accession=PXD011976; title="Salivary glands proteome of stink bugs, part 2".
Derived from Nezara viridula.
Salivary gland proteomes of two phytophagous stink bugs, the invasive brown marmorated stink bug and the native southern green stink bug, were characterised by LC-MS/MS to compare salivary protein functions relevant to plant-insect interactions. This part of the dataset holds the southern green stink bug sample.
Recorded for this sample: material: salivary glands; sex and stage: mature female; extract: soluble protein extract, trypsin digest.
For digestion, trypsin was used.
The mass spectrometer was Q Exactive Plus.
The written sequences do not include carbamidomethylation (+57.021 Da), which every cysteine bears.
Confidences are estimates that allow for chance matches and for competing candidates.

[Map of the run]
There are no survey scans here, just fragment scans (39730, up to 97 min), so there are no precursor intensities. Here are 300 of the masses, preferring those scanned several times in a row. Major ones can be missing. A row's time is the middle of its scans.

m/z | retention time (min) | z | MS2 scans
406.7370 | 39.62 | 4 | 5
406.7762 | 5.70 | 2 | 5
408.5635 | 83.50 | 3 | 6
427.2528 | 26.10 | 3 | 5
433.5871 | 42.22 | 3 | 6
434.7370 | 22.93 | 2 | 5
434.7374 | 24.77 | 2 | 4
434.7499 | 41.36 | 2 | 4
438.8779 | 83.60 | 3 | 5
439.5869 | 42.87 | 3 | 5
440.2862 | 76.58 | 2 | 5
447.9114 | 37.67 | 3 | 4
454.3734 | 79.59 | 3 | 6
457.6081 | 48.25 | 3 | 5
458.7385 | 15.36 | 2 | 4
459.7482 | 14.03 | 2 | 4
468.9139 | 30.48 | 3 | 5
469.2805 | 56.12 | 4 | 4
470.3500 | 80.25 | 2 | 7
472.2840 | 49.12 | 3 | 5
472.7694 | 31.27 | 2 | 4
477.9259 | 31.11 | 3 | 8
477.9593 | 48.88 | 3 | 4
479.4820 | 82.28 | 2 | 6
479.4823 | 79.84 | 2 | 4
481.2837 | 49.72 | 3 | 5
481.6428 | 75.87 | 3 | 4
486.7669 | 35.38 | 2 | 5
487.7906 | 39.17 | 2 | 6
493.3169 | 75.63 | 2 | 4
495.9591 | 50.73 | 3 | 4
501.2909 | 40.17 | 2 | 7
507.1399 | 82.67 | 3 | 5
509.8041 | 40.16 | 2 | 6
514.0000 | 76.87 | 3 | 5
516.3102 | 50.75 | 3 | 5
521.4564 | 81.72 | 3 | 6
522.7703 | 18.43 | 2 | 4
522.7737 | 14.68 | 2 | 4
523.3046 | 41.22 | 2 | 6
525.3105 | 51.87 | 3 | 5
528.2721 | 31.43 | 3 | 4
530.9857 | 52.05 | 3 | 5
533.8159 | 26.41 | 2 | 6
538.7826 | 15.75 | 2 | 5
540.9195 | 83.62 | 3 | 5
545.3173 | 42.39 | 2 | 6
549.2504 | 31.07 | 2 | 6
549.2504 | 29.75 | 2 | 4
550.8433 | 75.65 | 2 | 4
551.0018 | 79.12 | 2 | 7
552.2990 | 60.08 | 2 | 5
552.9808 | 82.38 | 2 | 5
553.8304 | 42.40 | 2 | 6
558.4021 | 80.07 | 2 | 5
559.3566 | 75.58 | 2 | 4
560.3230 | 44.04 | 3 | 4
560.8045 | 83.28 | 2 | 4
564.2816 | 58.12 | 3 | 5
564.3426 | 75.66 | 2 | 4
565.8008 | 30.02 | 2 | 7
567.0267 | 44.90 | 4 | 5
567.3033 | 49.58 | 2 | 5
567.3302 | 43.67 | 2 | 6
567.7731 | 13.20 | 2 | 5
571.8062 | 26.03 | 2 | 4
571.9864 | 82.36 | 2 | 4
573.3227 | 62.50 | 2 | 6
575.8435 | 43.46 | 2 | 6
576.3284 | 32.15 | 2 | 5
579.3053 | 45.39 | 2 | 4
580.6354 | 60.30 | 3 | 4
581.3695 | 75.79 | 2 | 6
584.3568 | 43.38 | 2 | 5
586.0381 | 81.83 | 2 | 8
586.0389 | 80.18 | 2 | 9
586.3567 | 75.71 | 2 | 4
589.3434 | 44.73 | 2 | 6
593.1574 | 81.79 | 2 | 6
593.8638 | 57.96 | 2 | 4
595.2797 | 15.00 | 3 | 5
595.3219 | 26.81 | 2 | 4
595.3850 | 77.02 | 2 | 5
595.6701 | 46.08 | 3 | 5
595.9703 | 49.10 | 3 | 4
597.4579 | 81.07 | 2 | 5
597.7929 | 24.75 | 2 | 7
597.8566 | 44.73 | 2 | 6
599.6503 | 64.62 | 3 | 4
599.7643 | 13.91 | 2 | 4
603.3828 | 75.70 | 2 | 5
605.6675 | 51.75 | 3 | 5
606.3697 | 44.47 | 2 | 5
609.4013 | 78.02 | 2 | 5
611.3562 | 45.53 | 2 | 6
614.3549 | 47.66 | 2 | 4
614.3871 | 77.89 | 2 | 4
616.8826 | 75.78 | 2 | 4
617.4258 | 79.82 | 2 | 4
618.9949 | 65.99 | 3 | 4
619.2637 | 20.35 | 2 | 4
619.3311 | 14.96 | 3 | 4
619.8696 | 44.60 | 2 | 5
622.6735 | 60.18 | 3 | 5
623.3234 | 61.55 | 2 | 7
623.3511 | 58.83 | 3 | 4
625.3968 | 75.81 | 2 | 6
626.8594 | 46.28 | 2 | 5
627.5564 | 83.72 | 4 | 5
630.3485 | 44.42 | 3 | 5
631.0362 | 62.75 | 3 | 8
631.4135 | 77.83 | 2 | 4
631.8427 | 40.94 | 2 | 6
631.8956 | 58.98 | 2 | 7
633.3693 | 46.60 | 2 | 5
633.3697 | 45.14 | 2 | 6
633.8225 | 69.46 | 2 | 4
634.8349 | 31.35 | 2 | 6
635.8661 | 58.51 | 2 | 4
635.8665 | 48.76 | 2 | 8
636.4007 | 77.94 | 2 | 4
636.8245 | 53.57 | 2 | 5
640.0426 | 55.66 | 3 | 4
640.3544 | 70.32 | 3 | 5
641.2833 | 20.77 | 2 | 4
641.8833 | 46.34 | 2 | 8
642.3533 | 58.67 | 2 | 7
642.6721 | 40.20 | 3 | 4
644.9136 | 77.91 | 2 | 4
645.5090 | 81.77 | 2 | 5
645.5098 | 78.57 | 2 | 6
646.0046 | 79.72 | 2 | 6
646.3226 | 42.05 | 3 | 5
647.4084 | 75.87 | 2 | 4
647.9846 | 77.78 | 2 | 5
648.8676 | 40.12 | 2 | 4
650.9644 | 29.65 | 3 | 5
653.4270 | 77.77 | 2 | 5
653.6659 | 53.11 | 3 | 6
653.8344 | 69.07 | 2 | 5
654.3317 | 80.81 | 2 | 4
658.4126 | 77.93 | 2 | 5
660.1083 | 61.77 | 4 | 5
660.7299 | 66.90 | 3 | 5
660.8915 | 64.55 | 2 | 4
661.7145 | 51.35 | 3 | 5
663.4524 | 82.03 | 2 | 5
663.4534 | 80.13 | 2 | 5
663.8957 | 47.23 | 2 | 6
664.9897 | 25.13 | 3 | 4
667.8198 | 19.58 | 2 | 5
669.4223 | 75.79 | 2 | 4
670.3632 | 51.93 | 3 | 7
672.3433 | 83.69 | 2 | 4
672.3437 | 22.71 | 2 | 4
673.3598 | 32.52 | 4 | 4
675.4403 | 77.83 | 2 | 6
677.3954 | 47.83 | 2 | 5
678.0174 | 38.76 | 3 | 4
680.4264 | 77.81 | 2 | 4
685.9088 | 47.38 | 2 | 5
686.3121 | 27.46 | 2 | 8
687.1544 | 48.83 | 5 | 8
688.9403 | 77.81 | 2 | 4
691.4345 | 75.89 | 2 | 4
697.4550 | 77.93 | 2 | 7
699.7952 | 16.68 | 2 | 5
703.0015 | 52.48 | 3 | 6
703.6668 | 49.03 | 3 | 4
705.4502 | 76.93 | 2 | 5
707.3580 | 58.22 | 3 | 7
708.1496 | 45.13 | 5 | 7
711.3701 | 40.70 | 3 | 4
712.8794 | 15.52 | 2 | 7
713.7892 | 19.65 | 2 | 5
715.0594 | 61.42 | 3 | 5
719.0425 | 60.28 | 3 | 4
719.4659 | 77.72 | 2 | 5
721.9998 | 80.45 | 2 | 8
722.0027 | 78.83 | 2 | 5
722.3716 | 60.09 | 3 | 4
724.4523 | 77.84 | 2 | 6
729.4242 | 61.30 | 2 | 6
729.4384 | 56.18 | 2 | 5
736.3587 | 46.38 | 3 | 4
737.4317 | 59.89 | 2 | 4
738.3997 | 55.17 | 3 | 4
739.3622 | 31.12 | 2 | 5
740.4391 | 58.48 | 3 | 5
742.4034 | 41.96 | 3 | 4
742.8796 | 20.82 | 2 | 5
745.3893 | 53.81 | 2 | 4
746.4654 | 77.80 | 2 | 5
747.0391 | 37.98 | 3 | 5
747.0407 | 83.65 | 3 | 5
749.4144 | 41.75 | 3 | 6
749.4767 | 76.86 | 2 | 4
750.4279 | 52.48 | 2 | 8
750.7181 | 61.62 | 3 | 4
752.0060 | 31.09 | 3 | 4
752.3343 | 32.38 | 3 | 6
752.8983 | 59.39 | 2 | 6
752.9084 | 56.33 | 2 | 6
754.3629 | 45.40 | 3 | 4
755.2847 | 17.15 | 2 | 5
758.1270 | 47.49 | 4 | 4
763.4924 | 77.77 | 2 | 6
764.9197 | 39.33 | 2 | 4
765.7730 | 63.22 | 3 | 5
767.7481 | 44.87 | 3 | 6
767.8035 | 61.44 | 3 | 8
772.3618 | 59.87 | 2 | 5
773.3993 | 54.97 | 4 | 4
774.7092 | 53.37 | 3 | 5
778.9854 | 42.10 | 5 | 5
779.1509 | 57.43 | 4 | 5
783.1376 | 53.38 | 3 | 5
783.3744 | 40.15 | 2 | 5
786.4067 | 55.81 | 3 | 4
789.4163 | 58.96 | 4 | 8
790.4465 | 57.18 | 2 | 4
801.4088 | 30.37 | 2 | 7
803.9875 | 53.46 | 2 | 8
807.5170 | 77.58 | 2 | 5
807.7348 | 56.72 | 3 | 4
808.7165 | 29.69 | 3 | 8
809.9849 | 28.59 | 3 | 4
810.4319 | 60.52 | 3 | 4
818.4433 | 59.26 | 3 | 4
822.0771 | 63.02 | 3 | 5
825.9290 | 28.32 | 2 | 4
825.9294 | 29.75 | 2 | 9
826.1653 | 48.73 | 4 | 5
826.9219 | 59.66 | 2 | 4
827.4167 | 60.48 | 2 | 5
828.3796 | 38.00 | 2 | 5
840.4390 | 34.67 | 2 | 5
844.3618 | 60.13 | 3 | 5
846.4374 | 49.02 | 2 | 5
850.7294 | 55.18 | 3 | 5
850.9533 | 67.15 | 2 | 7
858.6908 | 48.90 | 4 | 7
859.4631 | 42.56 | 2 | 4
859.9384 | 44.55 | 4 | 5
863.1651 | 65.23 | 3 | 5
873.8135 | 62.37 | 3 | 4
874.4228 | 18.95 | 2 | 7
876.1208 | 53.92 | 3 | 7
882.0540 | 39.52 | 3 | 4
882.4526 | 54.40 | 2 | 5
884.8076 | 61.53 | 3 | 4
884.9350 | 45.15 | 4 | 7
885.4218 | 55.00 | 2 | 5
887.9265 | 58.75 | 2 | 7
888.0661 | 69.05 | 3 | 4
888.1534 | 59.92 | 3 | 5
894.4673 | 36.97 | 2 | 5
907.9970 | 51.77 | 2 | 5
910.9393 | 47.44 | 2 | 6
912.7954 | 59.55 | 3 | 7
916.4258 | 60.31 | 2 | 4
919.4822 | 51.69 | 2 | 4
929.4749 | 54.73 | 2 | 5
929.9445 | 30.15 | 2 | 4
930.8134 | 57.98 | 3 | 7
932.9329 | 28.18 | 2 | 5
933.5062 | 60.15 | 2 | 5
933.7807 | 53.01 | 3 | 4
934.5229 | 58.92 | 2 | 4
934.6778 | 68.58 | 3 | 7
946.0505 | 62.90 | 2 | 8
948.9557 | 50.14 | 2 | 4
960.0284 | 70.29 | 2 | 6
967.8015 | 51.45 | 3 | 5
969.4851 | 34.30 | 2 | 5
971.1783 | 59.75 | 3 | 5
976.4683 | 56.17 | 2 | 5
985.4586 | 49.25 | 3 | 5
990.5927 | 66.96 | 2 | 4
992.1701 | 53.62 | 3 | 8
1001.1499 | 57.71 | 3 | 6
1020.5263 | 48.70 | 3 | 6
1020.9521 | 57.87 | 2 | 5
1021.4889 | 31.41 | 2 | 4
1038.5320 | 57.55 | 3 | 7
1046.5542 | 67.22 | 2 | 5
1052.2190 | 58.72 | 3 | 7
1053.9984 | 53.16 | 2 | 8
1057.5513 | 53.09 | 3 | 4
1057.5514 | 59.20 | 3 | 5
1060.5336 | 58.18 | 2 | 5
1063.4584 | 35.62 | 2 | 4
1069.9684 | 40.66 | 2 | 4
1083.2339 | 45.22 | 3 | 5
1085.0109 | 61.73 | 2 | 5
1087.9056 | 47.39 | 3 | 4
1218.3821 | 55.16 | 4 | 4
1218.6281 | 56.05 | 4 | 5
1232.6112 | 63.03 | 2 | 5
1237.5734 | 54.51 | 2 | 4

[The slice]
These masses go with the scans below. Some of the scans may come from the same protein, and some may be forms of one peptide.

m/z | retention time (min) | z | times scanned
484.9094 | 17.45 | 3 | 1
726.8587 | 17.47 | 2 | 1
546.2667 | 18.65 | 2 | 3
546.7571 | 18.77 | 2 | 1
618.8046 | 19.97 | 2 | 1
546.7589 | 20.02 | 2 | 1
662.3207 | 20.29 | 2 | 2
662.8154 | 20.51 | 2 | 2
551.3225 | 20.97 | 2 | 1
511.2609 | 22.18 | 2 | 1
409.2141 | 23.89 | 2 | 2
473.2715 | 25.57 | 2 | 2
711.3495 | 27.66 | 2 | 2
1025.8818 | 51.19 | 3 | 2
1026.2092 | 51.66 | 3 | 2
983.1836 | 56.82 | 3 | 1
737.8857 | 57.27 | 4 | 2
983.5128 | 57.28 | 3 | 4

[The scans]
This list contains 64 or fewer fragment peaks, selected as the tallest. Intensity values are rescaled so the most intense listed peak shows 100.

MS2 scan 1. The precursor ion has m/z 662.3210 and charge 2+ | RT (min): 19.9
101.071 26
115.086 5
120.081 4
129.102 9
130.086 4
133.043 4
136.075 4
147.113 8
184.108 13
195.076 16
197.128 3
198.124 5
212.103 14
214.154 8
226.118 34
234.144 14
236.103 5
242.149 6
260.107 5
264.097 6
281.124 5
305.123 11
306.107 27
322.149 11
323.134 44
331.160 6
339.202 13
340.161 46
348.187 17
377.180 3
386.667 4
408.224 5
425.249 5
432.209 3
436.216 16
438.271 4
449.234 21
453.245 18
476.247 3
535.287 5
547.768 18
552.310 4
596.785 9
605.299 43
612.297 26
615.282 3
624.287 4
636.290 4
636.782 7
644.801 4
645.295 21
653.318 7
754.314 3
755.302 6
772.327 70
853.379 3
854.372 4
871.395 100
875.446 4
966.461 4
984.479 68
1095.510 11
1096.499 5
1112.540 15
Interpretation: NPQIVCYTNSK (0.99)
Source protein: Uncharacterized protein (NEZAVI_LOCUS14726, A0A9P0MYA5)
Assignments:
  871.395 y7
  772.327 y6
  984.479 y8
  340.161 b3
  323.134 b3-NH3
  605.299 y10 2+
  226.118 internal-PQ
  612.297 y5
  101.071 imm(Q)
  449.234 y4
  453.245 b4
  547.768 y9-H2O 2+
  348.187 y3
  195.076 b2-NH3
  436.216 b4-NH3
  1112.540 y9
  234.144 y2
  212.103 b2
  184.108 a2
  339.202 internal-PQI
  322.149 b3-H2O
  1095.510 y9-NH3
  596.785 y10-NH3 2+
  129.102 y1-H2O
  147.113 y1
  214.154 internal-QI-CO
  653.318 p-H2O 2+
  755.302 y6-NH3
  331.160 y3-NH3
  242.149 internal-QI
  535.287 b5-NH3
  425.249 a4
  260.107 internal-VC
  198.124 internal-PQ-CO
  133.043 imm(C(cam))
  130.086 y1-NH3
  552.310 b5
  438.271 internal-PQIV
  966.461 y8-H2O
  136.075 imm(Y)
  386.667 y6 2+
  854.372 y7-NH3
  432.209 y4-NH3
  853.379 y7-H2O
  754.314 y6-H2O

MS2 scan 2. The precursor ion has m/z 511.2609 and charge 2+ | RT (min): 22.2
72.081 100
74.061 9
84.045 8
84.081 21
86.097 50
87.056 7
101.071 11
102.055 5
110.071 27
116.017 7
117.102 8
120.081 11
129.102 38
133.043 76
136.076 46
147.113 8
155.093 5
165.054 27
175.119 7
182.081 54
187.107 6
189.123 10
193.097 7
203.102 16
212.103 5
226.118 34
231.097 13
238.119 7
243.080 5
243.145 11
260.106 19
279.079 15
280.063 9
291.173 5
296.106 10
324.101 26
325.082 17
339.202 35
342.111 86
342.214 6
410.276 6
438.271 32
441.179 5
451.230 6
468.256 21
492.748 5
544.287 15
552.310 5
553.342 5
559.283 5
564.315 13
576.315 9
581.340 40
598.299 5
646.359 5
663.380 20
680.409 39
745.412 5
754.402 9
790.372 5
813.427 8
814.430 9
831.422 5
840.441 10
Interpretation: KNPQIVCY (0.99)
Source protein: Uncharacterized protein (NEZAVI_LOCUS14726, A0A9P0MYA5)
Assignments:
  72.081 imm(V)
  342.111 y2
  133.043 imm(C(cam))
  182.081 y1
  86.097 imm(L/I)
  136.076 imm(Y)
  581.340 b5
  680.409 b6
  339.202 internal-PQI
  226.118 b2-NH3
  438.271 internal-PQIV
  324.101 y2-H2O
  468.256 b4
  84.081 imm(K-NH3)
  663.380 b6-NH3
  260.106 internal-VC
  564.315 b5-NH3
  243.145 b2
  101.071 imm(Q)
  840.441 b7
  84.045 imm(Q-NH3)
  87.056 imm(N)
  451.230 b4-NH3
  291.173 b5 2+
  212.103 internal-NP
  441.179 y3
  598.299 internal-PQIVC
  553.342 a5

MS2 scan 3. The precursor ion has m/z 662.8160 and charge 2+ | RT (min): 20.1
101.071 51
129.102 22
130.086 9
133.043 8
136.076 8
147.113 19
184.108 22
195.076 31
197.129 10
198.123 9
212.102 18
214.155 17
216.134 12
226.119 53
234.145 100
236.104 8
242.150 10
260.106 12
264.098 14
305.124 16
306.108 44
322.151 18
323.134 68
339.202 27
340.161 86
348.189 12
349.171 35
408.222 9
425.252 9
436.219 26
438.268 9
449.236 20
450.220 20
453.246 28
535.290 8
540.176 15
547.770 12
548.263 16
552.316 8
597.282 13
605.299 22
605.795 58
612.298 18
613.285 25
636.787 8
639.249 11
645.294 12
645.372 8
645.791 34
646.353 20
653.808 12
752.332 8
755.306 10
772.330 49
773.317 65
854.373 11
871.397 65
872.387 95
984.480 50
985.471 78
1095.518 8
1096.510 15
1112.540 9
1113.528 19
Against scan 1, this peptide measures about 0.99 Da heavier. The peaks in common include scan 1's b2, b3, b4, b5, y1 and y2. Shifted by that mass: that scan's y3 to 349.171, y4 to 450.220, y5 to 613.285, y6 to 773.317, y7 to 872.387.
Interpretation: NPQIVCYTN[Deamidated]SK (0.98)
Source protein: Uncharacterized protein (NEZAVI_LOCUS14726, A0A9P0MYA5)
Assignments:
  234.145 y2
  872.387 y7
  340.161 b3
  985.471 y8
  323.134 b3-NH3
  773.317 y6
  605.795 y10 2+
  226.119 internal-PQ
  101.071 imm(Q)
  349.171 y3
  195.076 b2-NH3
  453.246 b4
  339.202 internal-PQI
  436.219 b4-NH3
  613.285 y5
  129.102 y1-H2O
  184.108 a2
  450.220 y4
  1113.528 y9
  147.113 y1
  322.151 b3-H2O
  212.102 b2
  214.155 internal-QI-CO
  548.263 y9-H2O 2+
  540.176 internal-CYTN[Deamidated]
  1096.510 y9-NH3
  597.282 y10-NH3 2+
  260.106 internal-VC
  653.808 p-H2O 2+
  216.134 y2-H2O
  854.373 y7-H2O
  755.306 y6-H2O
  242.150 internal-QI
  425.252 a4
  198.123 internal-PQ-CO
  130.086 y1-NH3
  552.316 b5
  535.290 b5-NH3
  133.043 imm(C(cam))
  1095.518 y9-H2O
  136.076 imm(Y)

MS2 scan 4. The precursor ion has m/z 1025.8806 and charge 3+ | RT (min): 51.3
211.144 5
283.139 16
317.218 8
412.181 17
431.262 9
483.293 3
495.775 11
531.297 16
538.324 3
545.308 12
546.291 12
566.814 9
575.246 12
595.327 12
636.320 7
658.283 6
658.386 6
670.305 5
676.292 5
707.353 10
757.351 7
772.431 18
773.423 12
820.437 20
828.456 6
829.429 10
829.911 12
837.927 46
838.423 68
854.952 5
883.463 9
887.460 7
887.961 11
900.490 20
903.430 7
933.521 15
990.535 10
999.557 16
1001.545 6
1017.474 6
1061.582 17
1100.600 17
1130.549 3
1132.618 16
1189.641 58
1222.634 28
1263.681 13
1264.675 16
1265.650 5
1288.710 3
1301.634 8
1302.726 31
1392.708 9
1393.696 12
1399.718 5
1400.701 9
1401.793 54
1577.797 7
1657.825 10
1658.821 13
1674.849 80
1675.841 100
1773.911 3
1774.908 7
Interpretation: KYNMVAILGAAGIVPGQEYTVQNINNGIK (0.99)
Source protein: Uncharacterized protein (NEZAVI_LOCUS14726, A0A9P0MYA5)
Assignments:
  1675.841 y15 M+1
  1674.849 y15
  838.423 y15 2+ M+1
  1189.641 b12
  1401.793 b14
  837.927 y15 2+
  1302.726 b13
  820.437 b7
  900.490 y8
  772.431 y7
  412.181 internal-PGQE
  1100.600 y10
  1061.582 b10
  283.139 internal-PGQ
  531.297 b10 2+
  999.557 y9
  1264.675 y11 M+1
  1132.618 b11
  933.521 b8
  1658.821 y15-NH3 M+1
  1263.681 y11
  545.308 y5
  575.246 internal-PGQEY
  595.327 b12 2+
  887.961 y16 2+ M+1
  495.775 b9 2+
  1657.825 y15-NH3
  707.353 b6
  990.535 b9
  566.814 b11 2+
  1392.708 y12
  431.262 y4
  883.463 y8-NH3
  317.218 y3
  887.460 y16 2+
  1577.797 y14
  636.320 b5
  658.386 y6
  676.292 internal-PGQEYT
  1399.718 b27-H2O 2+
  1773.911 y16

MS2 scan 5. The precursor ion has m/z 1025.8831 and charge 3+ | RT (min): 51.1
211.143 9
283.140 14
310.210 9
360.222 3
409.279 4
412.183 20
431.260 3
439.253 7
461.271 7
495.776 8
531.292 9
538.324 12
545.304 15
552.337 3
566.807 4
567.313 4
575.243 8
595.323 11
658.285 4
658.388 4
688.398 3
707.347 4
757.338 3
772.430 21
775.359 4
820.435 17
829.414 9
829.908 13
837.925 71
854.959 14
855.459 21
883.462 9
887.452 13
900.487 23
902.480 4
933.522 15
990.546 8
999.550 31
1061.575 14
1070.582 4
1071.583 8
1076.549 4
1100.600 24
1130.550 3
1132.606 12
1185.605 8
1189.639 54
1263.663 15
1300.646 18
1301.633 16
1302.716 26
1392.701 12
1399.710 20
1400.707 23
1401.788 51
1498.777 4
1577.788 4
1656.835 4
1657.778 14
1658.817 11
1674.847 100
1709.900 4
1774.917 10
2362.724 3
The same precursor as scan 4 and at about the same time. Shared peaks include that scan's y9, y10, y11, y12, y14, y15, y15 2+ and y16 2+.
Interpretation: KYNMVAILGAAGIVPGQEYTVQNINNGIK (0.99)
Source protein: Uncharacterized protein (NEZAVI_LOCUS14726, A0A9P0MYA5)
Assignments:
  1674.847 y15
  837.925 y15 2+
  1189.639 b12
  1401.788 b14
  999.550 y9
  1302.716 b13
  1100.600 y10
  900.487 y8
  772.430 y7
  412.183 internal-PGQE
  1399.710 b27-H2O 2+
  820.435 b7
  1263.663 y11
  545.304 y5
  933.522 b8
  1061.575 b10
  283.140 internal-PGQ
  887.452 y16 2+
  1392.701 y12
  1132.606 b11
  595.323 b12 2+
  310.210 internal-IVP
  883.462 y8-NH3
  531.292 b10 2+
  829.414 y15-NH3 2+
  495.776 b9 2+
  575.243 internal-PGQEY
  990.546 b9
  658.388 y6
  567.313 b11 2+ M+1
  1656.835 y15-H2O
  566.807 b11 2+
  1577.788 y14
  707.347 b6
  431.260 y4
Looks chimeric with: LDIPLVVDDAPDVNITNVK, charge 2, m/z 1025.56; its peaks: y3 360.222, b4 439.253, y4 461.271, b5 552.337, y6 688.398, y10 1070.582, y11 1185.605, y14 1498.777

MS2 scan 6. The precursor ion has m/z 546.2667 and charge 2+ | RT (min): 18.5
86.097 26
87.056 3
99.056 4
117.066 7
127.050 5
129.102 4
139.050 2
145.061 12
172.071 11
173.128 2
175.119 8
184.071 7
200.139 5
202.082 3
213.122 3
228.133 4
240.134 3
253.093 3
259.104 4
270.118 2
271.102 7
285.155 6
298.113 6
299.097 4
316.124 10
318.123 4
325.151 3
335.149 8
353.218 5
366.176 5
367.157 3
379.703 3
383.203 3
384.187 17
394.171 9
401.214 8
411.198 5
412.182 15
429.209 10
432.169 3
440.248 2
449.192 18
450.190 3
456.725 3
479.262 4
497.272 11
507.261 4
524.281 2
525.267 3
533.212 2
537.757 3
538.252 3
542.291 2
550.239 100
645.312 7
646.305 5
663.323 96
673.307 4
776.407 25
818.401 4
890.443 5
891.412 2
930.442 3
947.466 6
Interpretation: GSGNLLTNCR (0.99)
Source protein: Uncharacterized protein (NEZAVI_LOCUS14726, A0A9P0MYA5)
Assignments:
  550.239 y4
  663.323 y5
  86.097 imm(L/I)
  776.407 y6
  449.192 y3
  412.182 b5-NH3
  145.061 b2
  172.071 internal-GN
  429.209 b5
  316.124 b4
  335.149 y2
  401.214 a5
  175.119 y1
  184.071 b3-H2O
  117.066 a2
  645.312 y5-H2O
  947.466 y8
  285.155 internal-GNL
  298.113 b4-H2O
  127.050 b2-H2O
  890.443 y7
  200.139 internal-NL-CO
  411.198 b5-H2O
  299.097 b4-NH3
  259.104 internal-SGN
  318.123 y2-NH3
  228.133 internal-NL
  525.267 b6-NH3
  537.757 p-NH3 2+
  87.056 imm(N)
  379.703 y6-H2O 2+
  930.442 y8-NH3
  432.169 y3-NH3
  202.082 b3
  524.281 b6-H2O
  533.212 y4-NH3
  542.291 b6

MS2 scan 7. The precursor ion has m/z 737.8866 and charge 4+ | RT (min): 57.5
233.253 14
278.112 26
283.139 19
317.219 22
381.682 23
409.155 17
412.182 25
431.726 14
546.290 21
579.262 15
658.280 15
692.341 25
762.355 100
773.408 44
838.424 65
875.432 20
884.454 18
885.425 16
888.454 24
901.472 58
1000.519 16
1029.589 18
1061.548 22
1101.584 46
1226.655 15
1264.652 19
Interpretation: YNMVAILGAAGIVPGQEYTVQNINN[Deamidated]GIK (0.75) / YNMVAILGAAGIVPGQEYTVQNIN[Deamidated]NGIK (0.15)
Source protein: Uncharacterized protein (NEZAVI_LOCUS14726, A0A9P0MYA5)
Assignments for the leading candidate:
  838.424 y15 2+
  901.472 y8
  1101.584 y10
  773.408 y7
  278.112 b2
  692.341 b6
  412.182 internal-PGQE
  317.219 y3
  1061.548 b11
  546.290 y5
  283.139 internal-PGQ
  1264.652 y11
  884.454 y8-NH3
  409.155 b3
  579.262 b5

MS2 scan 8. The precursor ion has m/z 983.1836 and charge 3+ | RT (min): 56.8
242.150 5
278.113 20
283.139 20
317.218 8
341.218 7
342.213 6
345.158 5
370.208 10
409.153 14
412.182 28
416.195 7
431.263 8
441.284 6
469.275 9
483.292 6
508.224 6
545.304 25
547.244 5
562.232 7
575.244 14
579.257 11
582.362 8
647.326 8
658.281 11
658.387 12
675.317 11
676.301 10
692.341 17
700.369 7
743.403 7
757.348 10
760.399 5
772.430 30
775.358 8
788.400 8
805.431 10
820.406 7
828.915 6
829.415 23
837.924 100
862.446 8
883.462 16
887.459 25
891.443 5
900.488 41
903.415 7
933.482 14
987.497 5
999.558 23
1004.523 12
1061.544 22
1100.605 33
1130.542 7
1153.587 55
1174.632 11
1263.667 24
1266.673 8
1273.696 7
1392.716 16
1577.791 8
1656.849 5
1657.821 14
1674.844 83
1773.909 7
Relative to scan 4, the neutral mass is about 128.09 Da lighter. Shared peaks include that scan's y10, y11, y12, y14, y15, y15 2+, y16 and y16 2+. Shifted by that mass: scan 4's b5 to 508.224 (b4 here), b6 to 579.257 (b5 here), b7 to 692.341 (b6 here), b8 to 805.431 (b7 here), b9 to 862.446 (b8 here).
Interpretation: YNMVAILGAAGIVPGQEYTVQNINNGIK (0.99)
Source protein: Uncharacterized protein (NEZAVI_LOCUS14726, A0A9P0MYA5)
Assignments:
  837.924 y15 2+
  1674.844 y15
  900.488 y8
  1100.605 y10
  772.430 y7
  412.182 internal-PGQE
  887.459 y16 2+
  545.304 y5
  1263.667 y11
  829.415 y15-NH3 2+
  999.558 y9
  1061.544 b11
  278.113 b2
  283.139 internal-PGQ
  692.341 b6
  1392.716 y12
  883.462 y8-NH3
  1657.821 y15-NH3
  575.244 internal-PGQEY
  409.153 b3
  933.482 b9
  1004.523 b10
  658.387 y6
  675.317 b6-NH3
  579.257 b5
  1174.632 b12
  805.431 b7
  431.263 y4
  317.218 y3
  788.400 b7-NH3
  862.446 b8
  1577.791 y14
  1273.696 b13
  341.218 internal-AGIV
  416.195 internal-NMVA
  1773.909 y16
  562.232 b5-NH3
  828.915 y15-H2O 2+
  508.224 b4
  242.150 internal-LGA
  345.158 internal-NMV
  987.497 b10-NH3
Looks chimeric with: LMDLNLLPPTDPIWAEK, charge 2, m/z 983.52; its peaks: b6 700.369, y6 743.403, y10 1153.587, y11 1266.673

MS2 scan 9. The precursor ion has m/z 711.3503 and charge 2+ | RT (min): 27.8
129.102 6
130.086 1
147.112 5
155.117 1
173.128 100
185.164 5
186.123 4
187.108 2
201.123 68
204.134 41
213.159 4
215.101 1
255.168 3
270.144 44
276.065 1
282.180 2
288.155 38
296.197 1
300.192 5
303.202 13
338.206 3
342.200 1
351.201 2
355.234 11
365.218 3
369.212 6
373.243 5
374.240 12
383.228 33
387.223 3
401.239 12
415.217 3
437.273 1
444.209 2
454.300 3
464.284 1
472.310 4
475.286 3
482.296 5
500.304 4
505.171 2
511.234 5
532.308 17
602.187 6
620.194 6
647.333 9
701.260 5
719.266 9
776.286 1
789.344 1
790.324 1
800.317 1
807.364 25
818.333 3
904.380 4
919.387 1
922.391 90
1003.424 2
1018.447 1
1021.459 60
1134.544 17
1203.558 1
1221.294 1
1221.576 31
Interpretation: SLSLVDCDGTAVGK (0.99)
Source protein: Uncharacterized protein (NEZAVI_LOCUS14726, A0A9P0MYA5)
Assignments:
  173.128 a2
  922.391 y9
  201.123 b2
  1021.459 y10
  270.144 b3-H2O
  204.134 y2
  288.155 b3
  383.228 b4-H2O
  1221.576 y12
  807.364 y8
  532.308 y6
  1134.544 y11
  303.202 y3
  374.240 y4
  401.239 b4
  647.333 y7
  129.102 y1-H2O
  300.192 internal-SLV
  511.234 y10 2+
  185.164 internal-LV-CO
  482.296 b5-H2O
  373.243 a4
  147.112 y1
  904.380 y9-H2O
  186.123 y2-H2O
  500.304 b5
  213.159 internal-LV
  472.310 a5
  415.217 internal-SLVD
  475.286 y5
  187.108 y2-NH3
  282.180 internal-SLV-H2O
  130.086 y1-NH3
  215.101 internal-VD
  276.065 internal-DC
  1203.558 y12-H2O

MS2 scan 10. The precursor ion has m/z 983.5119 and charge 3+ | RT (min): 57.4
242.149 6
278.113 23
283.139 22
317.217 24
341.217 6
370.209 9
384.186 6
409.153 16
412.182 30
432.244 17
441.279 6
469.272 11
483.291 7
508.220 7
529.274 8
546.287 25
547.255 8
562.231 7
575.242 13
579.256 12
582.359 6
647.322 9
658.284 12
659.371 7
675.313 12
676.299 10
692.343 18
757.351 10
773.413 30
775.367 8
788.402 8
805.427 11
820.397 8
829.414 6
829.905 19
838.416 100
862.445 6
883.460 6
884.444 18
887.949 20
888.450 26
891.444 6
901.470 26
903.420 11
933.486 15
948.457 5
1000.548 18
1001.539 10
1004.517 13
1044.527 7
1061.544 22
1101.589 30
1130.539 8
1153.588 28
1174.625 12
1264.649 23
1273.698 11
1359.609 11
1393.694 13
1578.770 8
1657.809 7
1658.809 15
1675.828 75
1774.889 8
Against scan 8, the neutral mass is about 0.98 Da heavier. Shared peaks include scan 8's b7, b8, b9, b10, b11, b12, b13 and y3. Shifted by that mass: that scan's y4 to 432.244, y5 to 546.287, y6 to 659.371, y7 to 773.413, y8 to 901.470.
Interpretation: YNMVAILGAAGIVPGQEYTVQNINN[Deamidated]GIK (0.98)
Source protein: Uncharacterized protein (NEZAVI_LOCUS14726, A0A9P0MYA5)
Assignments:
  838.416 y15 2+
  1675.828 y15
  412.182 internal-PGQE
  1101.589 y10
  773.413 y7
  888.450 y16 2+ M+1
  901.470 y8
  546.287 y5
  317.217 y3
  278.113 b2
  1264.649 y11
  283.139 internal-PGQ
  1061.544 b11
  887.949 y16 2+
  829.905 y15-NH3 2+
  1000.548 y9
  884.444 y8-NH3
  692.343 b6
  432.244 y4
  409.153 b3
  933.486 b9
  1658.809 y15-NH3
  1393.694 y12
  1004.517 b10
  575.242 internal-PGQEY
  579.256 b5
  675.313 b6-NH3
  1174.625 b12
  805.427 b7
  1273.698 b13
  788.402 b7-NH3
  1578.770 y14
  1774.889 y16
  1044.527 b11-NH3
  508.220 b4
  562.231 b5-NH3
  659.371 y6
  1657.809 y15-H2O
  862.445 b8
  829.414 y15-H2O 2+
  242.149 internal-LGA
  341.217 internal-AGIV

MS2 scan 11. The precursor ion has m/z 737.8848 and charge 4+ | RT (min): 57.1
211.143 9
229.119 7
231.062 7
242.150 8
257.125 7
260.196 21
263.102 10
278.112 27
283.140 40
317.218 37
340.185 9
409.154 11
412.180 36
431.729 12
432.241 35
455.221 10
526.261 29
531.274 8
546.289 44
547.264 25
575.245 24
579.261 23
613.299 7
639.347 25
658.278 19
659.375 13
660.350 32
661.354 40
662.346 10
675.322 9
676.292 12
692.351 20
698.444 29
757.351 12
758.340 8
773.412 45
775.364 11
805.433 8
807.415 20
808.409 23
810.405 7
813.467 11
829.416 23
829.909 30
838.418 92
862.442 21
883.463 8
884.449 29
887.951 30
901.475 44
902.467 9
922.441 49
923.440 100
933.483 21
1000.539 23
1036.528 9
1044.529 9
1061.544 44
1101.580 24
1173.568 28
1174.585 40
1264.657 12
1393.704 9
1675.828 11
Same neutral mass as scan 10, at another charge and at about the same time. Recurring here: that scan's y8, y9, y10, y11, y12, y15, y15 2+ and y16 2+.
Interpretation: YNMVAILGAAGIVPGQEYTVQNINN[Deamidated]GIK (0.98)
Source protein: Uncharacterized protein (NEZAVI_LOCUS14726, A0A9P0MYA5)
Assignments:
  838.418 y15 2+
  773.412 y7
  901.475 y8
  546.289 y5
  1061.544 b11
  283.140 internal-PGQ
  317.218 y3
  412.180 internal-PGQE
  432.241 y4
  887.951 y16 2+
  829.909 y15-NH3 2+
  884.449 y8-NH3
  278.112 b2
  575.245 internal-PGQEY
  1101.580 y10
  829.416 y15-H2O 2+
  1000.539 y9
  579.261 b5
  260.196 y2
  933.483 b9
  862.442 b8
  692.351 b6
  659.375 y6
  676.292 internal-PGQEYT
  1264.657 y11
  1675.828 y15
  409.154 b3
  1044.529 b11-NH3
  675.322 b6-NH3
  1393.704 y12
  242.150 internal-LGA
  805.433 b7
  257.125 internal-GAAG

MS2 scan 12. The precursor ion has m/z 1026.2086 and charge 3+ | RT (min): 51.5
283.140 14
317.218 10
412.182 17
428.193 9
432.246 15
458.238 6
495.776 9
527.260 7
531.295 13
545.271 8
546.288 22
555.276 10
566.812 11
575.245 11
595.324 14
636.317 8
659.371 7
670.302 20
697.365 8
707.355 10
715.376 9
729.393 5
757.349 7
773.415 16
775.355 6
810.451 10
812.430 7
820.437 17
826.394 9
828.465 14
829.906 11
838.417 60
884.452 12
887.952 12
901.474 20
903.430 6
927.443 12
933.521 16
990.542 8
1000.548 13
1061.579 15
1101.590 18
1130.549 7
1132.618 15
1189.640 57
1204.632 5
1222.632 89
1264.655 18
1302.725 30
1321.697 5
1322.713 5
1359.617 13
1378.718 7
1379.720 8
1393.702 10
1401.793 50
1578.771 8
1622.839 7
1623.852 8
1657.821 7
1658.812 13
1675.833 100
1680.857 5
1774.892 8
Against scan 5, this peptide measures about 0.98 Da heavier. Shared peaks include scan 5's b10, b10 2+, b11, b11 2+, b12, b12 2+, b13 and b14. Shifted by that mass: that scan's y4 to 432.246, y5 to 546.288, y6 to 659.371, y7 to 773.415, y8 to 901.474.
Interpretation: KYNMVAILGAAGIVPGQEYTVQNINN[Deamidated]GIK (0.95)
Source protein: Uncharacterized protein (NEZAVI_LOCUS14726, A0A9P0MYA5)
Assignments:
  1675.833 y15
  838.417 y15 2+
  1189.640 b12
  1401.793 b14
  1302.725 b13
  546.288 y5
  901.474 y8
  1101.590 y10
  1264.655 y11
  820.437 b7
  412.182 internal-PGQE
  773.415 y7
  933.521 b8
  432.246 y4
  1132.618 b11
  1061.579 b10
  283.140 internal-PGQ
  595.324 b12 2+
  1658.812 y15-NH3
  531.295 b10 2+
  1000.548 y9
  884.452 y8-NH3
  887.952 y16 2+
  829.906 y15-NH3 2+
  575.245 internal-PGQEY
  566.812 b11 2+
  707.355 b6
  317.218 y3
  1393.702 y12
  495.776 b9 2+
  990.542 b9
  1774.892 y16
  1578.771 y14
  636.317 b5
  1657.821 y15-H2O
  659.371 y6

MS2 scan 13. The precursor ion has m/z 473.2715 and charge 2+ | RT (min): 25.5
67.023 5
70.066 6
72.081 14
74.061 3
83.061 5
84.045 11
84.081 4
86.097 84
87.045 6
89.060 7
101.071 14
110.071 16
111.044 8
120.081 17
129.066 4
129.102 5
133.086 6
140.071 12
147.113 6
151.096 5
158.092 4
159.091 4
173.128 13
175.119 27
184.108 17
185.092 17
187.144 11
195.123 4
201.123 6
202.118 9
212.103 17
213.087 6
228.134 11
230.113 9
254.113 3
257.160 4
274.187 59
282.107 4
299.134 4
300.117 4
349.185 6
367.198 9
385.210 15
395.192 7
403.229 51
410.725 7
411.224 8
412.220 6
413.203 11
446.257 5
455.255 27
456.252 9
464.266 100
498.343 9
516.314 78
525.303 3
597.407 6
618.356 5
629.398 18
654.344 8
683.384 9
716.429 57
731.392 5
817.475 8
Interpretation: QTSLLEVR (0.99)
Source protein: Uncharacterized protein (NEZAVI_LOCUS14726, A0A9P0MYA5)
Assignments:
  464.266 p-H2O 2+
  86.097 imm(L/I)
  516.314 y4
  274.187 y2
  716.429 y6
  403.229 y3
  175.119 y1
  629.398 y5
  212.103 b2-H2O
  72.081 imm(V)
  101.071 a1
  173.128 internal-SL-CO
  84.045 imm(E-H2O)
  413.203 b4-NH3
  230.113 b2
  202.118 a2
  817.475 y7
  654.344 b6-H2O
  201.123 internal-SL
  213.087 b2-NH3
  412.220 b4-H2O
  299.134 b3-H2O
  158.092 y1-NH3
  300.117 b3-NH3
  257.160 y2-NH3
  74.061 imm(T)
  525.303 b5-H2O

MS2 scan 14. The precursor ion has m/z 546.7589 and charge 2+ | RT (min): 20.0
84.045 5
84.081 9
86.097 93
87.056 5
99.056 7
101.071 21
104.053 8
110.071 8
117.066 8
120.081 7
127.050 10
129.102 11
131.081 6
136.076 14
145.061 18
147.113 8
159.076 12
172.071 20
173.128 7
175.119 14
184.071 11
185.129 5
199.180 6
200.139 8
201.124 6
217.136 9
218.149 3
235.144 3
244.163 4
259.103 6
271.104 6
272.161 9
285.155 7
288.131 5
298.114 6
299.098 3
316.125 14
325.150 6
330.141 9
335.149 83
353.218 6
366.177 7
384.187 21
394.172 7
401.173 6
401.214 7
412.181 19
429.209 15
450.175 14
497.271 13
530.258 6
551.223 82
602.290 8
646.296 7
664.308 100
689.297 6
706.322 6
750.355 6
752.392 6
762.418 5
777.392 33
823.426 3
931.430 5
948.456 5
Compared with scan 6, this peptide measures about 0.98 Da heavier. Shared peaks include scan 6's b2, b4, b5, y1 and y2. Moved by the same mass: that scan's y3 to 450.175, y4 to 551.223, y5 to 664.308, y6 to 777.392, y8 to 948.456.
Interpretation: GSGNLLTN[Deamidated]CR (0.99)
Source protein: Uncharacterized protein (NEZAVI_LOCUS14726, A0A9P0MYA5)
Assignments:
  664.308 y5
  86.097 imm(L/I)
  335.149 y2
  551.223 y4
  777.392 y6
  172.071 internal-GN
  412.181 b5-NH3
  145.061 b2
  429.209 b5
  450.175 y3
  175.119 y1
  316.125 b4
  184.071 b3-H2O
  127.050 b2-H2O
  117.066 a2
  401.214 a5
  646.296 y5-H2O
  285.155 internal-GNL
  259.103 internal-SGN
  298.114 b4-H2O
  931.430 y8-NH3
  288.131 a4
  948.456 y8
  87.056 imm(N)
  299.098 b4-NH3

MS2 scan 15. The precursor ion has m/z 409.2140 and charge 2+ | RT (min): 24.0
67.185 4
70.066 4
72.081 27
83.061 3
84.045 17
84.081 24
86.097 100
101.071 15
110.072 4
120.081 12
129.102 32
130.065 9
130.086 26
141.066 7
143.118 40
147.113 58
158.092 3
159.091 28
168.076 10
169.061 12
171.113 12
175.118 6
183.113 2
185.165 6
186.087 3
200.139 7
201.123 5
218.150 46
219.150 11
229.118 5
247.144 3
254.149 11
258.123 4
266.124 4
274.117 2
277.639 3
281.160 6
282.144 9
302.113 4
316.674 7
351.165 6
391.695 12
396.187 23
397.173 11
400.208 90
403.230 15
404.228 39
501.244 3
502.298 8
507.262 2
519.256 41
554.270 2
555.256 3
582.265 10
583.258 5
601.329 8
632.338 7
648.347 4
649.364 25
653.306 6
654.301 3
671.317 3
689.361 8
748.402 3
Interpretation: QGLDWAK (0.99)
Source protein: Uncharacterized protein (NEZAVI_LOCUS14726, A0A9P0MYA5)
Assignments:
  86.097 imm(L/I)
  400.208 p-H2O 2+
  147.113 y1
  218.150 y2
  519.256 y4
  143.118 internal-GL-CO
  404.228 y3
  129.102 y1-H2O
  159.091 imm(W)
  130.086 y1-NH3
  84.081 imm(K-NH3)
  396.187 b4-H2O
  84.045 imm(Q-NH3)
  101.071 a1
  171.113 internal-GL
  169.061 b2-NH3
  397.173 b4-NH3
  582.265 b5-H2O
  168.076 b2-H2O
  282.144 b3-NH3
  689.361 y6
  632.338 y5
  200.139 y2-H2O
  316.674 y5 2+
  281.160 b3-H2O
  653.306 b6-H2O
  201.123 y2-NH3
  229.118 internal-LD
  302.113 internal-DW
  258.123 internal-WA
  501.244 y4-H2O
  671.317 b6
  186.087 b2
  158.092 a2
  274.117 internal-DW-CO

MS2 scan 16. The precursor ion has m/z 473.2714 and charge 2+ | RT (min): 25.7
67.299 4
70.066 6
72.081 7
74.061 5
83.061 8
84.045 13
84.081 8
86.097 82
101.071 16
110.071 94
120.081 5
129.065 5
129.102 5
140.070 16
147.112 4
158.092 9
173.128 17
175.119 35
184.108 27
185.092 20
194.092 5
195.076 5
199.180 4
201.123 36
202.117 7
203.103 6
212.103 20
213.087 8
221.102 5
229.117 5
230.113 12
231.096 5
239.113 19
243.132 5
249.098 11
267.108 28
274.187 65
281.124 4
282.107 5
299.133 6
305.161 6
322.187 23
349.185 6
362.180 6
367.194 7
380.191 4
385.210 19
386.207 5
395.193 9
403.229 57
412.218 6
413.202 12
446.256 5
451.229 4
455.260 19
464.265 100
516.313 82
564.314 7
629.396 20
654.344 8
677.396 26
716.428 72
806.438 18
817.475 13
Same precursor as scan 13 and at about the same time. Recurring here: that scan's b2, y1, y2, y3, y4, y5, y6 and y7.
Interpretation: QTSLLEVR (0.99)
Source protein: Uncharacterized protein (NEZAVI_LOCUS14726, A0A9P0MYA5)
Assignments:
  464.265 p-H2O 2+
  516.313 y4
  86.097 imm(L/I)
  716.428 y6
  274.187 y2
  403.229 y3
  201.123 internal-SL
  175.119 y1
  629.396 y5
  212.103 b2-H2O
  173.128 internal-SL-CO
  101.071 a1
  817.475 y7
  84.045 imm(E-H2O)
  413.202 b4-NH3
  230.113 b2
  158.092 y1-NH3
  213.087 b2-NH3
  654.344 b6-H2O
  202.117 a2
  72.081 imm(V)
  412.218 b4-H2O
  299.133 b3-H2O
  74.061 imm(T)
  229.117 internal-EV
  243.132 internal-LE
  386.207 y3-NH3
Looks chimeric with: HELIEFR, charge 2, m/z 472.25; its peaks: b2 267.108, y2 322.187, b3 380.191, y3 451.229, y4 564.314, y5 677.396, y6 806.438

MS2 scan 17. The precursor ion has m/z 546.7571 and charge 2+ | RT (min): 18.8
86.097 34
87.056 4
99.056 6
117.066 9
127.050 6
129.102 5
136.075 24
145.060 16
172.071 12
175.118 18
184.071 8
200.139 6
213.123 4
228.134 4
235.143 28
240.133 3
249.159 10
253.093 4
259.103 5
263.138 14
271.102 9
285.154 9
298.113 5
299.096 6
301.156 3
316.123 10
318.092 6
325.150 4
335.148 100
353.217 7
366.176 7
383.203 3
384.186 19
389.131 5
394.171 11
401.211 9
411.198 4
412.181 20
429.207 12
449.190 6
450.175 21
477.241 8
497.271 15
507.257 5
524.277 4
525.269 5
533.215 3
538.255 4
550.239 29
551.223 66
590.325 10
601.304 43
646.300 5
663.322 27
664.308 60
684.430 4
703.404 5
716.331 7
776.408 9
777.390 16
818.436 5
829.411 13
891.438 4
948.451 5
Same precursor as scan 14. Recurring here: scan 14's b5, y1, y2, y3, y4, y5, y6 and y8.
Interpretation: GSGNLLTN[Deamidated]CR (0.99)
Source protein: Uncharacterized protein (NEZAVI_LOCUS14726, A0A9P0MYA5)
Assignments:
  335.148 y2
  551.223 y4
  664.308 y5
  86.097 imm(L/I)
  450.175 y3
  412.181 b5-NH3
  175.118 y1
  777.390 y6
  145.060 b2
  429.207 b5
  172.071 internal-GN
  316.123 b4
  401.211 a5
  117.066 a2
  285.154 internal-GNL
  184.071 b3-H2O
  200.139 internal-NL-CO
  127.050 b2-H2O
  299.096 b4-NH3
  525.269 b6-NH3
  948.451 y8
  646.300 y5-H2O
  298.113 b4-H2O
  259.103 internal-SGN
  891.438 y7
  411.198 b5-H2O
  228.134 internal-NL
  87.056 imm(N)
  524.277 b6-H2O
  533.215 y4-H2O

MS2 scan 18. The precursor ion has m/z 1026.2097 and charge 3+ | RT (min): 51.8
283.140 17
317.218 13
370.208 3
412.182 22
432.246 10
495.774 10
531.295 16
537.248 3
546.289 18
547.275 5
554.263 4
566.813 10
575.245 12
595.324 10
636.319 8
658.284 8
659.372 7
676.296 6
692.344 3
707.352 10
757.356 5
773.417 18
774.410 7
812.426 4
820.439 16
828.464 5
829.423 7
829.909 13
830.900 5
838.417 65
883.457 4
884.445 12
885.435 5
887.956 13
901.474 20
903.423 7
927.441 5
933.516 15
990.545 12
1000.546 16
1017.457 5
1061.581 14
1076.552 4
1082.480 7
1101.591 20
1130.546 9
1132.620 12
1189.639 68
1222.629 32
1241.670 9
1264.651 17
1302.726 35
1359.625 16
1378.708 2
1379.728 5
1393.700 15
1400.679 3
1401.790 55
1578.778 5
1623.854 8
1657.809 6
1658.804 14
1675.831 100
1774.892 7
Same precursor as scan 12 and at about the same time. Recurring here: that scan's y10, y11, y12, y14, y15, y15 2+, y16 and y16 2+.
Interpretation: KYNMVAILGAAGIVPGQEYTVQNINN[Deamidated]GIK (0.98)
Source protein: Uncharacterized protein (NEZAVI_LOCUS14726, A0A9P0MYA5)
Assignments:
  1675.831 y15
  1189.639 b12
  838.417 y15 2+
  1401.790 b14
  1302.726 b13
  412.182 internal-PGQE
  1101.591 y10
  901.474 y8
  546.289 y5
  773.417 y7
  1264.651 y11
  283.140 internal-PGQ
  820.439 b7
  531.295 b10 2+
  1000.546 y9
  933.516 b8
  1393.700 y12
  1658.804 y15-NH3
  1061.581 b10
  317.218 y3
  829.909 y15-NH3 2+
  887.956 y16 2+
  1132.620 b11
  884.445 y8-NH3
  990.545 b9
  575.245 internal-PGQEY
  566.813 b11 2+
  595.324 b12 2+
  432.246 y4
  495.774 b9 2+
  707.352 b6
  636.319 b5
  1774.892 y16
  659.372 y6
  1657.809 y15-H2O
  676.296 internal-PGQEYT
  1578.778 y14
  537.248 b4

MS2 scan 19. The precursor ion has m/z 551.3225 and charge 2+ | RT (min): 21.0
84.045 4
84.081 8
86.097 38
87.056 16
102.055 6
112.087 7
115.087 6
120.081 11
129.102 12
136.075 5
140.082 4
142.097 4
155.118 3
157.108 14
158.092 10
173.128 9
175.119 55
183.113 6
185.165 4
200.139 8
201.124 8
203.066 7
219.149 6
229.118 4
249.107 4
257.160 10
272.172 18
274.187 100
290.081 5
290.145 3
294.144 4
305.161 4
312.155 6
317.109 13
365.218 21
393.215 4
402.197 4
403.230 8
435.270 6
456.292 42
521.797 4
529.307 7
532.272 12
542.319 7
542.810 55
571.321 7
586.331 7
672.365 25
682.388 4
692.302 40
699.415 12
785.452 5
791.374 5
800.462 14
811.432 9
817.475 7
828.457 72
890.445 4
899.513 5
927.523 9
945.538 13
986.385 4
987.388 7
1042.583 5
Against scan 13, this peptide measures about 156.10 Da heavier. The peaks in common include scan 13's y1, y2, y3 and y7.
Interpretation: RQTSLLEVR (0.99)
Source protein: Uncharacterized protein (NEZAVI_LOCUS14726, A0A9P0MYA5)
Assignments:
  274.187 y2
  828.457 b7
  175.119 y1
  542.810 p-NH3 2+
  86.097 imm(L/I)
  800.462 a7
  157.108 y1-H2O
  945.538 y8
  699.415 b6
  257.160 y2-NH3
  158.092 y1-NH3
  927.523 b8
  811.432 b7-NH3
  173.128 internal-SL-CO
  403.230 y3
  201.124 internal-SL
  586.331 b5
  542.319 p-H2O 2+
  112.087 imm(R-NH3)
  817.475 y7
  183.113 internal-SL-H2O
  102.055 imm(E)
  84.045 imm(E-H2O)
  682.388 b6-NH3
  229.118 internal-EV

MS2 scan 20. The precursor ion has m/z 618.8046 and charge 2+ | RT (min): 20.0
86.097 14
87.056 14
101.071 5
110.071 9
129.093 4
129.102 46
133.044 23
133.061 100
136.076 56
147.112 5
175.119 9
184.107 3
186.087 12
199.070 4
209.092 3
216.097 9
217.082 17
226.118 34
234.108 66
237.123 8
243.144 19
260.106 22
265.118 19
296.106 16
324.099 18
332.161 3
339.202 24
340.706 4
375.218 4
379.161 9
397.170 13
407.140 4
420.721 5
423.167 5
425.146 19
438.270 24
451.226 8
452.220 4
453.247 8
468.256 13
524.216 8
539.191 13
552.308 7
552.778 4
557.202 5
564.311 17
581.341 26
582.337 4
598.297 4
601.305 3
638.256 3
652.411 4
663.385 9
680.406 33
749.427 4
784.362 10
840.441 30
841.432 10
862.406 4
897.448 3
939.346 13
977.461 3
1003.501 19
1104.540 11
Relative to scan 2, the neutral mass is about 215.09 Da heavier. The peaks in common include that scan's b2, b4, b5, b6 and b7. Shifted by that mass: scan 2's y1 to 397.170 (y3 here), y2 to 557.202 (y4 here).
Interpretation: KNPQIVCYTN (0.99)
Source protein: Uncharacterized protein (NEZAVI_LOCUS14726, A0A9P0MYA5)
Assignments:
  133.061 y1
  234.108 y2
  136.076 imm(Y)
  226.118 b2-NH3
  680.406 b6
  840.441 b7
  581.341 b5
  339.202 internal-PQI
  438.270 internal-PQIV
  133.044 imm(C(cam))
  260.106 internal-VC
  265.118 internal-YT
  1003.501 b8
  243.144 b2
  425.146 internal-CYT
  324.099 internal-CY
  217.082 y2-NH3
  564.311 b5-NH3
  296.106 internal-CY-CO
  87.056 imm(N)
  86.097 imm(L/I)
  397.170 y3
  468.256 b4
  539.191 y4-H2O
  1104.540 b9
  379.161 y3-H2O
  663.385 b6-NH3
  216.097 y2-H2O
  237.123 internal-YT-CO
  524.216 internal-VCYT
  451.226 b4-NH3
  453.247 internal-NPQI
  101.071 imm(Q)
  420.721 b7 2+
  557.202 y4
  423.167 internal-VCY
  552.778 b9 2+
  340.706 b6 2+
  598.297 internal-PQIVC
  652.411 a6
  407.140 internal-CYT-H2O
  638.256 y5-H2O

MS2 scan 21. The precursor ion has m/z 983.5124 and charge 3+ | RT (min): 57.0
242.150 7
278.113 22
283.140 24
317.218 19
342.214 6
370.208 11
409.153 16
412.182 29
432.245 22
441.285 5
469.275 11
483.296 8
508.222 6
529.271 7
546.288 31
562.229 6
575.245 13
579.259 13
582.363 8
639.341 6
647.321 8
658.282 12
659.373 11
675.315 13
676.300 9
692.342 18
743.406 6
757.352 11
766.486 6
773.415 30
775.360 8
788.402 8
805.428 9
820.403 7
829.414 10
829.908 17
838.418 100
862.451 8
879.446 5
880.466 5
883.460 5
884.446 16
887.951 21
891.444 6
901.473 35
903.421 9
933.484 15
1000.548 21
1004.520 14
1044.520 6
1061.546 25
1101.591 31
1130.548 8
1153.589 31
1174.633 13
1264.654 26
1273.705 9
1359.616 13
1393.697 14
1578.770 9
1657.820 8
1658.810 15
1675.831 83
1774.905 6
The same precursor as scan 10 and at about the same time. Recurring here: scan 10's y10, y11, y12, y14, y15, y15 2+, y16 and y16 2+.
Interpretation: YNMVAILGAAGIVPGQEYTVQNINN[Deamidated]GIK (0.98)
Source protein: Uncharacterized protein (NEZAVI_LOCUS14726, A0A9P0MYA5)
Assignments:
  838.418 y15 2+
  1675.831 y15
  901.473 y8
  1101.591 y10
  546.288 y5
  773.415 y7
  412.182 internal-PGQE
  1264.654 y11
  1061.546 b11
  283.140 internal-PGQ
  278.113 b2
  432.245 y4
  887.951 y16 2+
  1000.548 y9
  317.218 y3
  692.342 b6
  829.908 y15-NH3 2+
  409.153 b3
  884.446 y8-NH3
  933.484 b9
  1658.810 y15-NH3
  1393.697 y12
  1004.520 b10
  1174.633 b12
  675.315 b6-NH3
  579.259 b5
  575.245 internal-PGQEY
  659.373 y6
  829.414 y15-H2O 2+
  1578.770 y14
  805.428 b7
  1273.705 b13
  862.451 b8
  1657.820 y15-H2O
  788.402 b7-NH3
  242.150 internal-LGA
  1774.905 y16
  508.222 b4
  562.229 b5-NH3
  1044.520 b11-NH3
  879.446 y16-NH3 2+

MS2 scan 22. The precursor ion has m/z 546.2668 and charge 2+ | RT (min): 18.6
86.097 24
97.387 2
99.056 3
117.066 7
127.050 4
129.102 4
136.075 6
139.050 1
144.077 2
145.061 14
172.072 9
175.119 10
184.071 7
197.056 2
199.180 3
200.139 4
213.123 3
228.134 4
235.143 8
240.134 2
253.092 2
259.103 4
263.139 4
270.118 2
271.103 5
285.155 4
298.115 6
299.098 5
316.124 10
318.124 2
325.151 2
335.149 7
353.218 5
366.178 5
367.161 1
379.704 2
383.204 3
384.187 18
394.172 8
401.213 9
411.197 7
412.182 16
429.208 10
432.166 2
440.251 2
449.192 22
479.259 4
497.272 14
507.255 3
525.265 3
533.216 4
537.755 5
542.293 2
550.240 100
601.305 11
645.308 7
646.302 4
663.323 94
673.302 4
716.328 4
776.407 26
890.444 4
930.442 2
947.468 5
The same precursor as scan 6 and at about the same time. The peaks in common include scan 6's y1, y2, y3, y4, y5, y6, y7 and y8.
Interpretation: GSGNLLTNCR (0.99)
Source protein: Uncharacterized protein (NEZAVI_LOCUS14726, A0A9P0MYA5)
Assignments:
  550.240 y4
  663.323 y5
  776.407 y6
  86.097 imm(L/I)
  449.192 y3
  412.182 b5-NH3
  145.061 b2
  429.208 b5
  175.119 y1
  316.124 b4
  401.213 a5
  172.072 internal-GN
  335.149 y2
  117.066 a2
  645.308 y5-H2O
  184.071 b3-H2O
  411.197 b5-H2O
  298.115 b4-H2O
  299.098 b4-NH3
  947.468 y8
  537.755 p-NH3 2+
  127.050 b2-H2O
  533.216 y4-NH3
  646.302 y5-NH3
  285.155 internal-GNL
  890.444 y7
  200.139 internal-NL-CO
  259.103 internal-SGN
  228.134 internal-NL
  525.265 b6-NH3
  318.124 y2-NH3
  432.166 y3-NH3
  930.442 y8-NH3
  542.293 b6
  379.704 y6-H2O 2+
  144.077 internal-GN-CO

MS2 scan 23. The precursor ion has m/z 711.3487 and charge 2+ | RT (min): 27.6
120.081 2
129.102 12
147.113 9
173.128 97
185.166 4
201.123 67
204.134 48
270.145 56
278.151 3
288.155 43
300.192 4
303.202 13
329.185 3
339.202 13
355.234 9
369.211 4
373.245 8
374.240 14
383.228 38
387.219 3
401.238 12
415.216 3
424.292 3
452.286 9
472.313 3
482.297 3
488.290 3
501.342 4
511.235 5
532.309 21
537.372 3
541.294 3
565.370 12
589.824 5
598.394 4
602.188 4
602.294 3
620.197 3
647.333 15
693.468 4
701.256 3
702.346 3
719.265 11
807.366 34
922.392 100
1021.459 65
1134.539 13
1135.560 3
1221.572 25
Same precursor as scan 9 and at about the same time. Recurring here: that scan's y6, y7, y8, y9, y10, y10 2+, y11 and y12.
Interpretation: SLSLVDCDGTAVGK (0.99)
Source protein: Uncharacterized protein (NEZAVI_LOCUS14726, A0A9P0MYA5)
Assignments:
  922.392 y9
  173.128 a2
  201.123 b2
  1021.459 y10
  270.145 b3-H2O
  204.134 y2
  288.155 b3
  383.228 b4-H2O
  807.366 y8
  1221.572 y12
  532.309 y6
  647.333 y7
  374.240 y4
  303.202 y3
  1134.539 y11
  129.102 y1-H2O
  401.238 b4
  147.113 y1
  373.245 a4
  511.235 y10 2+
  300.192 internal-SLV
  702.346 p-H2O 2+
  415.216 internal-SLVD
  482.297 b5-H2O

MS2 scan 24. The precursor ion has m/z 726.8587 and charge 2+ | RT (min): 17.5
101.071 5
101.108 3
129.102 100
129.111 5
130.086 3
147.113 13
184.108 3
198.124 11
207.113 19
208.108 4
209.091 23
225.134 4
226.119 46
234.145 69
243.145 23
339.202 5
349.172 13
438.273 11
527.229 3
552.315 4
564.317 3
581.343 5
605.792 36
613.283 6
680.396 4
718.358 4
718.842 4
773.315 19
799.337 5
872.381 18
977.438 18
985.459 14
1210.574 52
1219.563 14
Relative to scan 3, the neutral mass is about 128.09 Da heavier. The peaks in common include scan 3's y1, y2, y3, y5, y6, y7, y8 and y10 2+. Shifted by that mass: scan 3's b4 to 581.343 (b5 here).
Interpretation: KNPQIVCYTN[Deamidated]SK (0.99)
Source protein: Uncharacterized protein (NEZAVI_LOCUS14726, A0A9P0MYA5)
Assignments:
  129.102 y1-H2O
  234.145 y2
  1210.574 y10
  226.119 b2-NH3
  605.792 y10 2+
  243.145 b2
  773.315 y6
  872.381 y7
  985.459 y8
  147.113 y1
  349.172 y3
  438.273 internal-PQIV
  613.283 y5
  339.202 internal-PQI
  101.071 imm(Q)
  581.343 b5
  225.134 b2-H2O
  130.086 y1-NH3
  564.317 b5-NH3
  101.108 a1

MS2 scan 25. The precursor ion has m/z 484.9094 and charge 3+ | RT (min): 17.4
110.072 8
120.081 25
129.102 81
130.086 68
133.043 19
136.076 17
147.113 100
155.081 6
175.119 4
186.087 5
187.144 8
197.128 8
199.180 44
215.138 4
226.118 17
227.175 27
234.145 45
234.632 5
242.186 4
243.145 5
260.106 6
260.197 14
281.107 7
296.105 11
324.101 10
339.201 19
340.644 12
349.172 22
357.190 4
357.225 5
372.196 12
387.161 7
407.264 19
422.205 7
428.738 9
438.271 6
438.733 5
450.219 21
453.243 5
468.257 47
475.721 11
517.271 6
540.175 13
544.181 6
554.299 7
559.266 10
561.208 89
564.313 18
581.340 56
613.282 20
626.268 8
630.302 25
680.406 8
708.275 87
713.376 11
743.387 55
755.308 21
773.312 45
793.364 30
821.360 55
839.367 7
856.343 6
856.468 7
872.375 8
The same neutral mass as scan 24, in a different charge state and at about the same time. Recurring here: scan 24's b2, b5, y1, y2, y3, y5, y6 and y7.
Interpretation: KNPQIVCYTN[Deamidated]SK (0.99)
Source protein: Uncharacterized protein (NEZAVI_LOCUS14726, A0A9P0MYA5)
Assignments:
  147.113 y1
  129.102 y1-H2O
  130.086 y1-NH3
  581.340 b5
  468.257 b4
  773.312 y6
  234.145 y2
  349.172 y3
  755.308 y6-H2O
  450.219 y4
  613.282 y5
  339.201 internal-PQI
  133.043 imm(C(cam))
  564.313 b5-NH3
  226.118 b2-NH3
  136.076 imm(Y)
  540.175 internal-CYTN[Deamidated]
  680.406 b6
  872.375 y7
  387.161 y6 2+
  438.271 internal-PQIV
  243.145 b2
  453.243 internal-NPQI
  234.632 b4 2+

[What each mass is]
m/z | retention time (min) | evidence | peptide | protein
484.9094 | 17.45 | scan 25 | KNPQIVCYTN[Deamidated]SK | Uncharacterized protein (A0A9P0MYA5)
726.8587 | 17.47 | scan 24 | KNPQIVCYTN[Deamidated]SK | Uncharacterized protein (A0A9P0MYA5)
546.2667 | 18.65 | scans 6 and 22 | GSGNLLTNCR | Uncharacterized protein (A0A9P0MYA5)
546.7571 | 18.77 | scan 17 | GSGNLLTN[Deamidated]CR | Uncharacterized protein (A0A9P0MYA5)
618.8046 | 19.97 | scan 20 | KNPQIVCYTN | Uncharacterized protein (A0A9P0MYA5)
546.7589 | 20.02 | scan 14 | GSGNLLTN[Deamidated]CR | Uncharacterized protein (A0A9P0MYA5)
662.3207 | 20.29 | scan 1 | NPQIVCYTNSK | Uncharacterized protein (A0A9P0MYA5)
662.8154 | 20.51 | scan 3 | NPQIVCYTN[Deamidated]SK | Uncharacterized protein (A0A9P0MYA5)
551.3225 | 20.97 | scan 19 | RQTSLLEVR | Uncharacterized protein (A0A9P0MYA5)
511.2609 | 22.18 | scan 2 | KNPQIVCY | Uncharacterized protein (A0A9P0MYA5)
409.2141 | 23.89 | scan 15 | QGLDWAK | Uncharacterized protein (A0A9P0MYA5)
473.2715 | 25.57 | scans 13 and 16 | QTSLLEVR | Uncharacterized protein (A0A9P0MYA5)
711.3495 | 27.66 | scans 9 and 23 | SLSLVDCDGTAVGK | Uncharacterized protein (A0A9P0MYA5)
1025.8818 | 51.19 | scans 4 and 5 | KYNMVAILGAAGIVPGQEYTVQNINNGIK | Uncharacterized protein (A0A9P0MYA5)
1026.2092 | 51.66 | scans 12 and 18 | KYNMVAILGAAGIVPGQEYTVQNINN[Deamidated]GIK | Uncharacterized protein (A0A9P0MYA5)
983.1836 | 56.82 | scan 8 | YNMVAILGAAGIVPGQEYTVQNINNGIK | Uncharacterized protein (A0A9P0MYA5)
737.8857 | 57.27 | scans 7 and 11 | YNMVAILGAAGIVPGQEYTVQNINN[Deamidated]GIK | Uncharacterized protein (A0A9P0MYA5)
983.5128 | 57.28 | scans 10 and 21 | YNMVAILGAAGIVPGQEYTVQNINN[Deamidated]GIK | Uncharacterized protein (A0A9P0MYA5)

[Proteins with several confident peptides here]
- Scans 1, 2, 3, 4, 5, 6, 7, 8, 9, 10, 11, 12, 13, 14, 15, 16, 17, 18, 19, 20, 21, 22, 23, 24 and 25: 11 peptides of Uncharacterized protein (NEZAVI_LOCUS14726, A0A9P0MYA5). These scans cover residues 140-175, 180-200 and 206-229 of its 239 residues.